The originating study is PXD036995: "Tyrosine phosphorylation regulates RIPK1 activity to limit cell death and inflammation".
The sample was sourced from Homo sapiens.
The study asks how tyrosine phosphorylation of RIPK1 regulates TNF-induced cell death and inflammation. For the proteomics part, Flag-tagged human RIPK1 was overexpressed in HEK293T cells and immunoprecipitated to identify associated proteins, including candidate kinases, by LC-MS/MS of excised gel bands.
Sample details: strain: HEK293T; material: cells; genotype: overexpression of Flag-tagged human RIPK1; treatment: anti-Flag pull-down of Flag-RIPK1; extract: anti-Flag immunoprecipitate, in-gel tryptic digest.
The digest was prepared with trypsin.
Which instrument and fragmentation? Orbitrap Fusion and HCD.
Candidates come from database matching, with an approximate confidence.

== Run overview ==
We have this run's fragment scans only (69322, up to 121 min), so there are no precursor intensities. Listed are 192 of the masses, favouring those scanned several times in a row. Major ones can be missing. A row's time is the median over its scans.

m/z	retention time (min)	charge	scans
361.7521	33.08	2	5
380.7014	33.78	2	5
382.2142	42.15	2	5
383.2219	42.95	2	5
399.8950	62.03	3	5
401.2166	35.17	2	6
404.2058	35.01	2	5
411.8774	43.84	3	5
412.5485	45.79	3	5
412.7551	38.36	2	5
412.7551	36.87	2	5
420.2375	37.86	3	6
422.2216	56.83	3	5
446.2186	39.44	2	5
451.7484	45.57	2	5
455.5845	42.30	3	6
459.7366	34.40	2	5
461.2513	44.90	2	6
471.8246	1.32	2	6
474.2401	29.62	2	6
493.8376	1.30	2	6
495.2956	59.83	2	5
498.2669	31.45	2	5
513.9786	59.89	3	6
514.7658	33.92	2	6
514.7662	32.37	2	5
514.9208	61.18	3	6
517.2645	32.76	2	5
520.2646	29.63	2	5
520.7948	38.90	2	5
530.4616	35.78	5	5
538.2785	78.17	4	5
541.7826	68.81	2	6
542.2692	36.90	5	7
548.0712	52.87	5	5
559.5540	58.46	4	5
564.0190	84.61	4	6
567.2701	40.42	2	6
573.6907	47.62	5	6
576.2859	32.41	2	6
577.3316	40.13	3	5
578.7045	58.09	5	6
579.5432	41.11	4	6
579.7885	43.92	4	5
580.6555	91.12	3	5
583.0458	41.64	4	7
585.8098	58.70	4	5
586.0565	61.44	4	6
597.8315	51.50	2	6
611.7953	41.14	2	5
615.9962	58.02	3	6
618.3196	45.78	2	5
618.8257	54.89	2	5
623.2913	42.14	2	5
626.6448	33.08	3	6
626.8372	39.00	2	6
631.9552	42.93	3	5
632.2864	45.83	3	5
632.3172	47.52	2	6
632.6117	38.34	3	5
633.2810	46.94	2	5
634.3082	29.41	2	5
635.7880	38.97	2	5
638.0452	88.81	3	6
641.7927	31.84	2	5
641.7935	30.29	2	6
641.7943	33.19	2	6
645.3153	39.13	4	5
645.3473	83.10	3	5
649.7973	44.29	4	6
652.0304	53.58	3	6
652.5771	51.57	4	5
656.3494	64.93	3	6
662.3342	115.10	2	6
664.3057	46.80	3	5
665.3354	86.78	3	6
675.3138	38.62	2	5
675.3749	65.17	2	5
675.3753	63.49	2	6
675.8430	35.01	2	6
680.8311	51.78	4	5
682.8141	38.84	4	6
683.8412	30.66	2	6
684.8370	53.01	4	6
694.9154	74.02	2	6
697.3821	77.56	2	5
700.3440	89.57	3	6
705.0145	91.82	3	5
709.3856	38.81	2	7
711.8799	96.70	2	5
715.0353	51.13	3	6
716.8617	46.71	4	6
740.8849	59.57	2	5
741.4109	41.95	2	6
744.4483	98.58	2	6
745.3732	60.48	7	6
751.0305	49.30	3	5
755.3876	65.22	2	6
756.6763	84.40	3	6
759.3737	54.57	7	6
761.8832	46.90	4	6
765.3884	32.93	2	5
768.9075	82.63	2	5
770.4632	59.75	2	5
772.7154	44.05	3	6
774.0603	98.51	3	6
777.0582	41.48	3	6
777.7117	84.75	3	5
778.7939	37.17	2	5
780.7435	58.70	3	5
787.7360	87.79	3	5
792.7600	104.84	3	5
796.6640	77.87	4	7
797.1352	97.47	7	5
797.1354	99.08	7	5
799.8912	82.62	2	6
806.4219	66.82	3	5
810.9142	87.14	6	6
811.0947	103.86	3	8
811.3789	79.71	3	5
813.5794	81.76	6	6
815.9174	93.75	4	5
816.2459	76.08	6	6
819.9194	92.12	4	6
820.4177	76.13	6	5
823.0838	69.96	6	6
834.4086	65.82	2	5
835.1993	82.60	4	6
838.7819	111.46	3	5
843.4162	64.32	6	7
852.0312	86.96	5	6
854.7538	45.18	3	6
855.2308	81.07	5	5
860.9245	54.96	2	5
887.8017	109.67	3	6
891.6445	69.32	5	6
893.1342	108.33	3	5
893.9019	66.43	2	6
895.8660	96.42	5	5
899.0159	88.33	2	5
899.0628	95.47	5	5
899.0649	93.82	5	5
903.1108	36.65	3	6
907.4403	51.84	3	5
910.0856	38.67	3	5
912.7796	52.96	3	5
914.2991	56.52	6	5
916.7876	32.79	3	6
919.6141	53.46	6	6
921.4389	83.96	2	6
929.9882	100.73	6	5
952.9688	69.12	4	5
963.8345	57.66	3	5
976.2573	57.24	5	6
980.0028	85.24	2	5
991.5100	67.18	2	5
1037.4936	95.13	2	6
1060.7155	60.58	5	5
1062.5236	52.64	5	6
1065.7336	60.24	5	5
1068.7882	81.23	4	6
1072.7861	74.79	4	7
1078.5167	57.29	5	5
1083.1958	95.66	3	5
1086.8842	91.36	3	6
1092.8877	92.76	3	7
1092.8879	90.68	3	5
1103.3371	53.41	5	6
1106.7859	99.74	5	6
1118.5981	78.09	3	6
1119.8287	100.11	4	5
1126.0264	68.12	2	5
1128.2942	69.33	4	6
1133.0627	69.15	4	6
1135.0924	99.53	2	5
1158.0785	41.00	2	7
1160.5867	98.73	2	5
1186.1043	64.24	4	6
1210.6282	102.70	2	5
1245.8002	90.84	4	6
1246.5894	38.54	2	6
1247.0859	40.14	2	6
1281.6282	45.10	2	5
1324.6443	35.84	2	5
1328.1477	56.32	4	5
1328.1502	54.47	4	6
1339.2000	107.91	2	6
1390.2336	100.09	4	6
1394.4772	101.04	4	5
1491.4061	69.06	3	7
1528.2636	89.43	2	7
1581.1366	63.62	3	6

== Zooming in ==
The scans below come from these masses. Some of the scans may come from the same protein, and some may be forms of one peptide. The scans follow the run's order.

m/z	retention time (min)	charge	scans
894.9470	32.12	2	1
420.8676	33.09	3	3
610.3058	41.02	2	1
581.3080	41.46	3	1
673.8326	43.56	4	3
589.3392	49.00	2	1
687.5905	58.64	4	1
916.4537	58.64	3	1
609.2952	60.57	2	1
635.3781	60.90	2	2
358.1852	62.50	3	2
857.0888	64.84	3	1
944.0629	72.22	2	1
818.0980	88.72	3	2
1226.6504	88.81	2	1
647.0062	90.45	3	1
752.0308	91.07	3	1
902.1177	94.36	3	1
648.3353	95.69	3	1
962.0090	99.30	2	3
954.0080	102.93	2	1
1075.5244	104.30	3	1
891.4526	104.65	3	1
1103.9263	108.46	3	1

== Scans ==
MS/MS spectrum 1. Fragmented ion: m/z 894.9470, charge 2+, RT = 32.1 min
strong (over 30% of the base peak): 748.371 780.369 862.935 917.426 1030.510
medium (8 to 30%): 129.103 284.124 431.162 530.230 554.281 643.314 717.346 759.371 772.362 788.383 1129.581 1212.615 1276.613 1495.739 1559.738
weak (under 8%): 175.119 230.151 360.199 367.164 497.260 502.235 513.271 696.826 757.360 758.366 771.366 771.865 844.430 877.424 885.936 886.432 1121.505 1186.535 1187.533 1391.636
Putative peptide: TKPADM[+15.9949]VIEAYGHGQR
P(correct): 0.99
Protein: Pyridoxal phosphate homeostasis protein (PLPBP, O94903)
Annotated peaks:
175.119,y1
230.151,b2
284.124,int. PAD
360.199,y3
431.162,int. PADM[+15.9949]
497.260,y4
513.271,b5
530.230,int. PADM[+15.9949]V
554.281,y5
643.314,int. PADM[+15.9949]VI
717.346,y6
748.371,y14-64(2+)
759.371,b7
780.369,y14(2+)
788.383,y7
885.936,precursor-18(2+)
886.432,precursor-17(2+)
917.426,y8
1030.510,y9
1129.581,y10
1212.615,y11-64
1276.613,y11
1391.636,y12
1495.739,y14-64
1559.738,y14

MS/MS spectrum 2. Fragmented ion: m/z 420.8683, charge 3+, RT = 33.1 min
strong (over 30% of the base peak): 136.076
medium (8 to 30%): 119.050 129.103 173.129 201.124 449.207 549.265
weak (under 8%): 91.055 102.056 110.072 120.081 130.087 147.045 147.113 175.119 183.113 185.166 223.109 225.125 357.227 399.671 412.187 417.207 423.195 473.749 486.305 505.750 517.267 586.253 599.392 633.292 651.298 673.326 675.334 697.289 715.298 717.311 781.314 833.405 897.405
Putative peptide: LSSFESM[+15.9949]TDVK with an M+1 precursor
P(correct): 0.35
Also possible: YSIM[+15.9949]DASLPFT [0.10]
Another sequence also explains some of the peaks.
Annotated peaks (first sequence):
102.056,imm(E)
120.081,imm(F)
129.103,y1-18
130.087,y1-17
147.113,y1
173.129,a2
183.113,b2-18
201.124,b2
417.207,b4-18
633.292,b6-18
651.298,b6

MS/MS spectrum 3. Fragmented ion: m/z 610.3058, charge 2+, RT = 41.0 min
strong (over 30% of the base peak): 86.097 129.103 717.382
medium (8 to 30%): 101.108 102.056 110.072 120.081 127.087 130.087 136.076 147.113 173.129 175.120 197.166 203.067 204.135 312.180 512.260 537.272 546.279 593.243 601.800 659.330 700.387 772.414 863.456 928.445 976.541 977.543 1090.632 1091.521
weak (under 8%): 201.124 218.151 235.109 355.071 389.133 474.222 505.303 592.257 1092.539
Putative peptide: KYDIYFADGK
P(correct): 0.99
Protein: E3 ubiquitin-protein ligase ZNF598 (ZNF598, Q86UK7)
Annotated peaks:
86.097,imm(L/I)
101.108,a1
120.081,imm(F)
129.103,y1-18
130.087,y1-17
136.076,imm(Y)
147.113,y1
204.135,y2
537.272,y5
928.445,y8

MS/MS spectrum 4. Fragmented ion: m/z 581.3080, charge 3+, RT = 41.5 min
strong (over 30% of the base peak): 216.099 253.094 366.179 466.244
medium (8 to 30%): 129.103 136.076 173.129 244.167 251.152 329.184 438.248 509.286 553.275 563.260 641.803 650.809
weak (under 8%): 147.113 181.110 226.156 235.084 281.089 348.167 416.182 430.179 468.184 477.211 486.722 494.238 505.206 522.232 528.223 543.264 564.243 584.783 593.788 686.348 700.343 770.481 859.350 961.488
Putative peptide: YGGHGYSHILTNVVPK
P(correct): 0.99
Protein: N-acetyltaurine hydrolase (PTER, Q96BW5)
Annotated peaks:
129.103,y1-18
136.076,imm(Y)
147.113,y1
226.156,y2-18
244.167,y2
329.184,int. LTN
430.179,b8(2+)
486.722,b9(2+)
543.264,b10(2+)
584.783,b11-18(2+)
593.788,b11(2+)
641.803,b12-18(2+)
650.809,b12(2+)
700.343,b13(2+)
770.481,y7
859.350,b8

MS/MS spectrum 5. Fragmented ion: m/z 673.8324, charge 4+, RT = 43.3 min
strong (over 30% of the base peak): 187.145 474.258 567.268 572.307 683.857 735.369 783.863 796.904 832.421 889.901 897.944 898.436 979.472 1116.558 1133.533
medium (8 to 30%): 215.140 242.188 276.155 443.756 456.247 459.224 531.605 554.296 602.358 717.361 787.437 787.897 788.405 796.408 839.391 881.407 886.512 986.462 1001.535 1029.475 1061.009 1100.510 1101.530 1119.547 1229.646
Putative peptide: no confident match

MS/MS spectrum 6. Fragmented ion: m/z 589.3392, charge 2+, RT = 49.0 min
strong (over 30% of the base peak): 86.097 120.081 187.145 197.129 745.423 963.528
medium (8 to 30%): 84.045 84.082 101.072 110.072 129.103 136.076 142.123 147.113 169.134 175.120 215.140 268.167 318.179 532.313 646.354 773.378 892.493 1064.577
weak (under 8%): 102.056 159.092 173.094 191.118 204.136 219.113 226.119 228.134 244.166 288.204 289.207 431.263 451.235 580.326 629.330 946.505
Putative peptide: LTAFVNTLNGK
P(correct): 0.99
Protein: 26S proteasome non-ATPase regulatory subunit 4 (PSMD4, P55036) (or a close relative)
Annotated peaks:
84.082,imm(K-17)
86.097,imm(L/I)
120.081,imm(F)
129.103,y1-18
147.113,y1
173.094,int. TA
187.145,a2
191.118,int. AF-28
197.129,b2-18
204.136,y2
215.140,b2
219.113,int. AF
228.134,int. LN
268.167,b3-18
318.179,y3
431.263,y4
532.313,b5
580.326,precursor-18(2+)
629.330,b6-17
646.354,b6
745.423,y7
892.493,y8
946.505,y9-17
963.528,y9
1064.577,y10

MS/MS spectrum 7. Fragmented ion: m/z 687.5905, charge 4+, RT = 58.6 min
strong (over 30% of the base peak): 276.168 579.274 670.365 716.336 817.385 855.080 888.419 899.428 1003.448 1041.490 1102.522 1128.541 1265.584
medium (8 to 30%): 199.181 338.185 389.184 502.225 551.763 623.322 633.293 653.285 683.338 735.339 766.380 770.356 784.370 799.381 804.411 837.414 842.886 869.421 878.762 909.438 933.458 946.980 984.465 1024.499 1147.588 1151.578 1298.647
Putative peptide: LAEETGVHIISGAGFYVDATHSSETR
P(correct): 0.99
Protein: N-acetyltaurine hydrolase (PTER, Q96BW5)
Annotated peaks:
276.168,y2
502.225,y9(2+)
551.763,y10(2+)
579.274,y5
633.293,y11(2+)
683.338,y19(3+)
716.336,y6
735.339,y13(2+)
817.385,y7
837.414,b8
842.886,y16(2+)
855.080,y24(3+)
878.762,y25(3+)
888.419,y8
899.428,y17(2+)
1003.448,y9
1024.499,y19(2+)
1102.522,y10
1265.584,y11

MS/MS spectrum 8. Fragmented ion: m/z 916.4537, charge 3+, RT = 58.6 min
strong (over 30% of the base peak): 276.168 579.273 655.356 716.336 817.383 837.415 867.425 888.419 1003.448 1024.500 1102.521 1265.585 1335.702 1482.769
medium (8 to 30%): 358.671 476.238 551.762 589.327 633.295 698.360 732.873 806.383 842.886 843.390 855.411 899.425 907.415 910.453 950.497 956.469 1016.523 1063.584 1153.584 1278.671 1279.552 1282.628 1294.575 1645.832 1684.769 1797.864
Same neutral mass as scan 7, at another charge and at about the same time. Recurring here: scan 7's y9, y10, y10(2+), y11, y11(2+), y16(2+), y17(2+) and y19(2+).
Putative peptide: LAEETGVHIISGAGFYVDATHSSETR
P(correct): 0.99
Protein: N-acetyltaurine hydrolase (PTER, Q96BW5)
Annotated peaks:
276.168,y2
358.671,y6(2+)
551.762,y10(2+)
579.273,y5
633.295,y11(2+)
716.336,y6
817.383,y7
837.415,b8
842.886,y16(2+)
843.390,y16(2+)+i
888.419,y8
899.425,y17(2+)
910.453,precursor-18(3+)
950.497,b9
1003.448,y9
1024.500,y19(2+)
1063.584,b10
1102.521,y10
1265.585,y11
1278.671,b13
1335.702,b14
1482.769,b15
1645.832,b16
1684.769,y16
1797.864,y17

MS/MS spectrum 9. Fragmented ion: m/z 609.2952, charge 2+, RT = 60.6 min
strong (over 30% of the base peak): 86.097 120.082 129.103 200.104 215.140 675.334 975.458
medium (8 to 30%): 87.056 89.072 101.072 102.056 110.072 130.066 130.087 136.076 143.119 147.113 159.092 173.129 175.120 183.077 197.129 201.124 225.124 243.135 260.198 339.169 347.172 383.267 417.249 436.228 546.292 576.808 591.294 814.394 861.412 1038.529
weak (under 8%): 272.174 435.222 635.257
Putative peptide: EINWEELER
P(correct): 0.99
Protein: Protein kinase C theta type (PRKCQ, Q04759)
Annotated peaks:
86.097,imm(L/I)
87.056,imm(N)
102.056,a1
159.092,imm(W)
175.120,y1
215.140,a2
225.124,b2-18
243.135,b2
339.169,b3-18
417.249,y3
546.292,y4
675.334,y5
861.412,y6
975.458,y7

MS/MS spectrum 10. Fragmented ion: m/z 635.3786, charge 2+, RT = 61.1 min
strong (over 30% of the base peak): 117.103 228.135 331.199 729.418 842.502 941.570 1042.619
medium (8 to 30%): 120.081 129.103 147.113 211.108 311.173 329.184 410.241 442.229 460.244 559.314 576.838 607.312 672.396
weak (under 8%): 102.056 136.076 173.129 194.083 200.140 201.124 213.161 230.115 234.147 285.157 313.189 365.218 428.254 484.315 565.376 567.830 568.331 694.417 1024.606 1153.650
Putative peptide: VQTVLGLVEPSK
P(correct): 0.99
Protein: N-acetyltaurine hydrolase (PTER, Q96BW5)
Annotated peaks:
102.056,imm(E)
129.103,y1-18
147.113,y1
173.129,int. TV-28
200.140,a2
201.124,int. TV
211.108,b2-17
213.161,int. VL
228.135,b2
230.115,int. QT
234.147,y2
311.173,b3-18
313.189,y3-18
329.184,b3
331.199,y3
410.241,b4-18
428.254,b4
442.229,y4-18
460.244,y4
559.314,y5
576.838,y11-18(2+)
672.396,y6
694.417,b7-17
729.418,y7
842.502,y8
941.570,y9
1024.606,y10-18
1042.619,y10
1153.650,y11-17

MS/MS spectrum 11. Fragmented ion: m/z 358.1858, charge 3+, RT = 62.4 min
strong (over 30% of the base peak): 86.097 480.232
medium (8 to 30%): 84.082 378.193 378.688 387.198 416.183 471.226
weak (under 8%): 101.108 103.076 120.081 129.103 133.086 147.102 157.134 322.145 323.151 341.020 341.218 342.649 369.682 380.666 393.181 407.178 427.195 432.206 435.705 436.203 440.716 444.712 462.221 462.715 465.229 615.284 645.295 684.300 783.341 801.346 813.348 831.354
Putative peptide: no peptide assigned

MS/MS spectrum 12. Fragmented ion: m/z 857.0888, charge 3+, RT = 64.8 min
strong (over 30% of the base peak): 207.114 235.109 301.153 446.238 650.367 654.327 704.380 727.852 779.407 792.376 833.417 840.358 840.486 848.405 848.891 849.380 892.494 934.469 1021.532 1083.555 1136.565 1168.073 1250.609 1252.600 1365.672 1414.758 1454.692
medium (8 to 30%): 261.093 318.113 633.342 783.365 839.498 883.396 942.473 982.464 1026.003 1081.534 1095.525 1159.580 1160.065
Putative peptide: AYGNLGNTHYLLGNFTEATTFHK
P(correct): 0.90
Protein: G-protein-signaling modulator 1 (GPSM1, Q86YR5)
Annotated peaks:
207.114,a2
235.109,b2
633.342,y5
704.380,y6
833.417,y7
934.469,y8
1026.003,y18(2+)
1081.534,y9
1159.580,y21-17(2+)
1168.073,y21(2+)
1252.600,y11
1365.672,y12

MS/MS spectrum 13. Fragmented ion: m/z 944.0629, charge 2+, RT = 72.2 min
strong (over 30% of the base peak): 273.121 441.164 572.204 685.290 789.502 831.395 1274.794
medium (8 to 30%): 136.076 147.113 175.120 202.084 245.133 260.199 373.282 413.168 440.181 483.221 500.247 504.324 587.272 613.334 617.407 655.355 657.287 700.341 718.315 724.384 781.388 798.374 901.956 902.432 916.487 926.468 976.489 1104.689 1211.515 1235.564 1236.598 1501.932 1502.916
Putative peptide: SNAINIGLTTLPPVHVIK
P(correct): 0.99
Protein: FH1/FH2 domain-containing protein 1 (FHOD1, Q9Y613)
Annotated peaks:
147.113,y1
202.084,b2
260.199,y2
273.121,b3
483.221,b5-17
500.247,b5
613.334,b6
789.502,y7
1104.689,y10
1274.794,y12
1501.932,y14

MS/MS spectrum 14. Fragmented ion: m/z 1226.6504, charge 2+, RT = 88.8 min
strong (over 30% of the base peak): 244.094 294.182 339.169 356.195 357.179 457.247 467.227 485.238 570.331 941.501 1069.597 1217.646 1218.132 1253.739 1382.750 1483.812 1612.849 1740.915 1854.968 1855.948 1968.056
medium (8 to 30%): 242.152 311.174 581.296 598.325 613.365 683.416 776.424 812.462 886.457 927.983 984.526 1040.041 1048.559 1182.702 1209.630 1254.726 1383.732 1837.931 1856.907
Putative peptide: ENLQLNQETEAIKEELLYFK
P(correct): 0.90
Protein: N-acetyltaurine hydrolase (PTER, Q96BW5)
Annotated peaks:
242.152,int. LQ
244.094,b2
294.182,y2
339.169,b3-18
356.195,int. NLQ
357.179,b3
457.247,y3
467.227,b4-18
485.238,b4
570.331,y4
581.296,b5-17
598.325,b5
683.416,y5
812.462,y6
927.983,y15(2+)
941.501,y7
984.526,y16(2+)
1040.041,y17-17(2+)
1048.559,y17(2+)
1069.597,y8
1217.646,precursor-18(2+)
1218.132,precursor-17(2+)
1483.812,y12
1612.849,y13
1740.915,y14
1837.931,y15-17
1854.968,y15
1968.056,y16

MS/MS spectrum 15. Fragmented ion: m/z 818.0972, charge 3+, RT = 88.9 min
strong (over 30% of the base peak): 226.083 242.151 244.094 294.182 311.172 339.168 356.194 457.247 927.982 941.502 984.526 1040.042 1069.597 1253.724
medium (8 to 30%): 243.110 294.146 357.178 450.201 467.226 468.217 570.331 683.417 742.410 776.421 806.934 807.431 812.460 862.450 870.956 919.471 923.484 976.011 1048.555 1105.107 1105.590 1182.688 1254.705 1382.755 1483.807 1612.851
Same neutral mass as scan 14, at another charge and at about the same time. The peaks in common include that scan's y6, y7, y8, y12, y13, y15(2+), y16(2+) and y17(2+).
Putative peptide: ENLQLNQETEAIKEELLYFK
P(correct): 0.99
Protein: N-acetyltaurine hydrolase (PTER, Q96BW5)
Annotated peaks:
226.083,b2-18
242.151,int. LQ
243.110,int. NQ
244.094,b2
294.182,y2
339.168,b3-18
356.194,int. NLQ
357.178,b3
457.247,y3
467.226,b4-18
570.331,y4
683.417,y5
742.410,y12(2+)
806.934,y13(2+)
807.431,y13(2+)+i
812.460,y6
862.450,y14-17(2+)
870.956,y14(2+)
919.471,y15-17(2+)
923.484,y7-18
927.982,y15(2+)
941.502,y7
976.011,y16-17(2+)
984.526,y16(2+)
1040.042,y17-17(2+)
1048.555,y17(2+)
1069.597,y8
1105.107,y18(2+)
1182.688,y9
1253.724,y10
1382.755,y11
1483.807,y12
1612.851,y13

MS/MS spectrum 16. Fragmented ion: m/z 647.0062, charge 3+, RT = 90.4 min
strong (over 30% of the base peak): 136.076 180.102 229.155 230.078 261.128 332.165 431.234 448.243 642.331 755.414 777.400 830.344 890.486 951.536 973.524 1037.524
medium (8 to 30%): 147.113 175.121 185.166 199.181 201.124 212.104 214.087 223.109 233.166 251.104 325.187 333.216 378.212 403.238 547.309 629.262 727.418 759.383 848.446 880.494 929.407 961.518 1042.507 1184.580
Putative peptide: LM[+15.9949]AVPNLFM[+15.9949]LETVDSVK
P(correct): 0.99
Protein: Pyridoxal phosphate homeostasis protein (PLPBP, O94903)
Annotated peaks:
147.113,y1
201.124,int. TV
212.104,int. PN
229.155,y2-17
261.128,b2
325.187,int. PNL
332.165,b3
333.216,y3
403.238,a4
431.234,b4
448.243,y4
547.309,y5
642.331,b6
727.418,a7
755.414,b7
777.400,y7
890.486,y8
973.524,y9-64
1037.524,y9
1184.580,y10

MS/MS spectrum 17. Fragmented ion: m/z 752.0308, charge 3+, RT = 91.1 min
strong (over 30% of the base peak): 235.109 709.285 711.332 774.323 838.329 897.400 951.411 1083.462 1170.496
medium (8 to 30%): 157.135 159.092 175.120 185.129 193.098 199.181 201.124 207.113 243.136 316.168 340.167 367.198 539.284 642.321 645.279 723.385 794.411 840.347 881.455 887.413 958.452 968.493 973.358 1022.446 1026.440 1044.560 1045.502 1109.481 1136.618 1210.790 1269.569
Putative peptide: LATTALYFTYSALEEEM[+15.9949]ER
P(correct): 0.90
Protein: Heme oxygenase 2 (HMOX2, P30519)
Annotated peaks:
157.135,a2
175.120,y1
185.129,b2
709.285,y5
838.329,y6
887.413,y7-64
951.411,y7
958.452,y8-64
1022.446,y8
1109.481,y9
Further peaks fit a co-eluting peptide: FSVSGEGEGDATYGK, 2+, precursor 752.33. Ions: b2 235.109, y3 367.198, y5 539.284, y7 711.332, y9 897.400, y10 1026.440, y11 1083.462, y12 1170.496, y13 1269.569

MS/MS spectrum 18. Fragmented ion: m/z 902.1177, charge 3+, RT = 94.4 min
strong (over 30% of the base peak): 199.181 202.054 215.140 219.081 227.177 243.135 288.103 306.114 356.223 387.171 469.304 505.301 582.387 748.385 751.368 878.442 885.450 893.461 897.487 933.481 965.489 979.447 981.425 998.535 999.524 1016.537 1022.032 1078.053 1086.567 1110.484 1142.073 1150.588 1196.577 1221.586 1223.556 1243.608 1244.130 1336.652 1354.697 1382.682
Putative peptide: AM[+15.9949]SVEQLTDVLM[+15.9949]NEILHGADGTSIK
P(correct): 0.90
Protein: N-acetyltaurine hydrolase (PTER, Q96BW5)
Annotated peaks:
215.140,int. LT
219.081,b2
243.135,int. EI
288.103,b3-18
306.114,b3
356.223,int. EIL
387.171,b4-18
505.301,y5
748.385,y8
751.368,y14(2+)
878.442,y24(3+)
885.450,y9
965.489,y18(2+)
998.535,y10
1022.032,y19(2+)
1142.073,y21-17(2+)
1150.588,y21(2+)
1354.697,y13
Further peaks fit a co-eluting peptide: IILEIIEGM[+15.9949]C[+57.0215]YLHGK, 2+, precursor 902.97. Ions: b2 227.177, b4 469.304, b5 582.387, y9 1110.484, y10 1223.556, y11 1336.652

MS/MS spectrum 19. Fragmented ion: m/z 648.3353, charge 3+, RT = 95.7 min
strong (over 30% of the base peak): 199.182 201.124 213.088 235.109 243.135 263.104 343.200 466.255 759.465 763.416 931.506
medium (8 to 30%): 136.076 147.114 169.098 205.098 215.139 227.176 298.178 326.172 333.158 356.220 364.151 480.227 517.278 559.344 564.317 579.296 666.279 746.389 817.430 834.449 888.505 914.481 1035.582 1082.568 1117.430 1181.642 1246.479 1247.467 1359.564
Putative peptide: TSDQAYIEFESIEAIVK
P(correct): 0.90
Protein: Phosphatidylinositol 3,4,5-trisphosphate 5-phosphatase 2 (INPPL1, O15357)
Annotated peaks:
136.076,imm(Y)
147.114,y1
559.344,y5
666.279,b6
759.465,y7
888.505,y8
1035.582,y9

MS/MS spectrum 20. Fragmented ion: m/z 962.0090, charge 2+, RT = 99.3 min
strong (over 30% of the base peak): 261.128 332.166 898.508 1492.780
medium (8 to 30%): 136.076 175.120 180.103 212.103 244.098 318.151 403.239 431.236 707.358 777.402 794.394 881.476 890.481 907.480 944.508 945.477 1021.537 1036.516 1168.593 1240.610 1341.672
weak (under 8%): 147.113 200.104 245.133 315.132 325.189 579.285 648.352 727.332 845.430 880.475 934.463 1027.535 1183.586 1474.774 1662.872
Against scan 16, this peptide measures about 15.99 Da lighter. Recurring here: that scan's b2, b3, b4, y1, y7 and y8. Moved by the same mass: that scan's y9 to 1021.537, y10 to 1168.593.
Putative peptide: LM[+15.9949]AVPNLFMLETVDSVK
P(correct): 0.99
Protein: Pyridoxal phosphate homeostasis protein (PLPBP, O94903)
Annotated peaks:
147.113,y1
212.103,int. PN
245.133,int. ML
261.128,b2
318.151,int. M[+15.9949]AV
325.189,int. PNL
332.166,b3
403.239,a4
431.236,b4
648.352,y6
777.402,y7
890.481,y8
1021.537,y9
1168.593,y10
1474.774,y13-18
1492.780,y13
1662.872,y15

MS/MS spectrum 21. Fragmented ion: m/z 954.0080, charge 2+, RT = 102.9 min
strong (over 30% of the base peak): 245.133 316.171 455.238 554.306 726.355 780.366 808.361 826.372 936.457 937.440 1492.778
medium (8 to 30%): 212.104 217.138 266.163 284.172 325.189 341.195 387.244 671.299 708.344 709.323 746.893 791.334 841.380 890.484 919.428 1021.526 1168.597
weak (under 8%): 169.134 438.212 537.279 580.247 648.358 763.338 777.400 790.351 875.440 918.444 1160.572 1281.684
Relative to scan 20, the neutral mass is about 16.00 Da lighter. The peaks in common include scan 20's y6, y7, y8, y9, y10 and y13. Shifted by that mass: that scan's b2 to 245.133, b3 to 316.171.
Putative peptide: LMAVPNLFMLETVDSVK
P(correct): 0.99
Protein: Pyridoxal phosphate homeostasis protein (PLPBP, O94903)
Annotated peaks:
217.138,a2
245.133,b2
316.171,b3
325.189,int. PNL
648.358,y6
746.893,y13(2+)
777.400,y7
890.484,y8
1021.526,y9
1168.597,y10
1281.684,y11
1492.778,y13

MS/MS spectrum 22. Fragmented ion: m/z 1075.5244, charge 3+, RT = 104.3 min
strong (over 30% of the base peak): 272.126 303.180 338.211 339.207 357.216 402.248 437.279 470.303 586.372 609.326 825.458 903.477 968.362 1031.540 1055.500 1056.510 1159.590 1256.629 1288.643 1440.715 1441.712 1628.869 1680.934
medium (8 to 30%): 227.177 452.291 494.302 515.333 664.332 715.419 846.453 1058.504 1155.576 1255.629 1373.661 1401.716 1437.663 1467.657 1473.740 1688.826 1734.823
Putative peptide: TLAALPDQDSFYDVTDALEQQGMEALVQR
P(correct): 0.99
Protein: FH1/FH2 domain-containing protein 1 (FHOD1, Q9Y613)
Annotated peaks:
303.180,y2
339.207,b4-18
357.216,b4
402.248,y3
452.291,b5-18
470.303,b5
515.333,y4
586.372,y5
715.419,y6
846.453,y7
903.477,y8
1031.540,y9
1159.590,y10
1288.643,y11
1401.716,y12
1437.663,b13
1688.826,y15
1734.823,b16-18

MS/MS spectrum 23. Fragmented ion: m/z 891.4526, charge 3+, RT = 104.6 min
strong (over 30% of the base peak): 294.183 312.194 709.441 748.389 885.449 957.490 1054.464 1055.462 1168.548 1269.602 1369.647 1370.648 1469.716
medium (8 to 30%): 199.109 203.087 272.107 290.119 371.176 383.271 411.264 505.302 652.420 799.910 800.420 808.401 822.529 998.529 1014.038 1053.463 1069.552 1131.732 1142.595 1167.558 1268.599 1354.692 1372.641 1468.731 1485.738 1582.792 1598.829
Against scan 18, this peptide measures about 32.00 Da lighter. The peaks in common include scan 18's y5, y8, y9, y10 and y13.
Putative peptide: AMSVEQLTDVLMNEILHGADGTSIK
P(correct): 0.99
Protein: N-acetyltaurine hydrolase (PTER, Q96BW5)
Annotated peaks:
203.087,b2
272.107,b3-18
290.119,b3
371.176,b4-18
505.302,y5
748.389,y8
799.910,y15(2+)
885.449,y9
957.490,y18(2+)
998.529,y10
1014.038,y19(2+)
1069.552,y20-17(2+)
1142.595,y21(2+)
1354.692,y13
1468.731,y14-17
1485.738,y14
1598.829,y15

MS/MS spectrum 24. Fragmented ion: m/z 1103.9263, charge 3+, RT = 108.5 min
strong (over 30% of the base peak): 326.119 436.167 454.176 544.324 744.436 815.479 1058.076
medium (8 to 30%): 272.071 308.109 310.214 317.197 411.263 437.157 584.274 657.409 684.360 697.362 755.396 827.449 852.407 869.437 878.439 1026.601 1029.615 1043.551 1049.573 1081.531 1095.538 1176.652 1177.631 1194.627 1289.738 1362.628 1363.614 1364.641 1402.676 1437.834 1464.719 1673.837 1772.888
Putative peptide: IEEAQLANPDIPLGPAENFLM[+15.9949]TLASIGGLAAR with an M+1 precursor
P(correct): 0.90
Protein: FH1/FH2 domain-containing protein 1 (FHOD1, Q9Y613)
Annotated peaks:
317.197,y3
544.324,y6
657.409,y7
684.360,b6
744.436,y8
755.396,b7
815.479,y9
852.407,b8-17
869.437,b8
1029.615,y11
1049.573,y21-17(2+)
1058.076,y21(2+)
1081.531,b10
1176.652,y12
1194.627,b11
1289.738,y13

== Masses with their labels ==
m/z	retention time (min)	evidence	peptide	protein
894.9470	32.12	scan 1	TKPADM[+15.9949]VIEAYGHGQR	PLPBP
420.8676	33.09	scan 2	LSSFESM[+15.9949]TDVK with an M+1 precursor (only a guess)	-
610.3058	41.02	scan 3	KYDIYFADGK	ZNF598
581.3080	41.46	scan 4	YGGHGYSHILTNVVPK	PTER
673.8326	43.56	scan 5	unknown	-
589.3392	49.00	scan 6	LTAFVNTLNGK	PSMD4 (or a close relative)
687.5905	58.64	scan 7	LAEETGVHIISGAGFYVDATHSSETR	PTER
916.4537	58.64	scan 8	LAEETGVHIISGAGFYVDATHSSETR	PTER
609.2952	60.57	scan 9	EINWEELER	PRKCQ
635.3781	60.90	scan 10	VQTVLGLVEPSK	PTER
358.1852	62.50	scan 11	unknown	-
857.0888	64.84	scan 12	AYGNLGNTHYLLGNFTEATTFHK	GPSM1
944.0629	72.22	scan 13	SNAINIGLTTLPPVHVIK	FHOD1
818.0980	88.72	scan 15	ENLQLNQETEAIKEELLYFK	PTER
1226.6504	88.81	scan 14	ENLQLNQETEAIKEELLYFK	PTER
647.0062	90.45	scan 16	LM[+15.9949]AVPNLFM[+15.9949]LETVDSVK	PLPBP
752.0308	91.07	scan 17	LATTALYFTYSALEEEM[+15.9949]ER	HMOX2
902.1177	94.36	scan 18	AM[+15.9949]SVEQLTDVLM[+15.9949]NEILHGADGTSIK	PTER
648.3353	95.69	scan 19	TSDQAYIEFESIEAIVK	INPPL1
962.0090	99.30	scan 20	LM[+15.9949]AVPNLFMLETVDSVK	PLPBP
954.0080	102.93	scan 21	LMAVPNLFMLETVDSVK	PLPBP
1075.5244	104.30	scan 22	TLAALPDQDSFYDVTDALEQQGMEALVQR	FHOD1
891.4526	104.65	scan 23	AMSVEQLTDVLMNEILHGADGTSIK	PTER
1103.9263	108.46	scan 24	IEEAQLANPDIPLGPAENFLM[+15.9949]TLASIGGLAAR with an M+1 precursor	FHOD1

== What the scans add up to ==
- Scans 1, 16, 20 and 21: 2 peptides of Pyridoxal phosphate homeostasis protein (PLPBP, O94903). These scans cover residues 48-63 and 105-121 of its 275 residues.
- Scans 4, 7, 8, 10, 14, 15, 18 and 23: 5 peptides of N-acetyltaurine hydrolase (PTER, Q96BW5). These scans cover residues 8-19, 69-88, 113-163 and 308-323 of its 349 residues.
- Scans 13, 22 and 24: 3 peptides of FH1/FH2 domain-containing protein 1 (FHOD1, Q9Y613). These scans cover residues 284-312, 700-717 and 749-780 of its 1164 residues.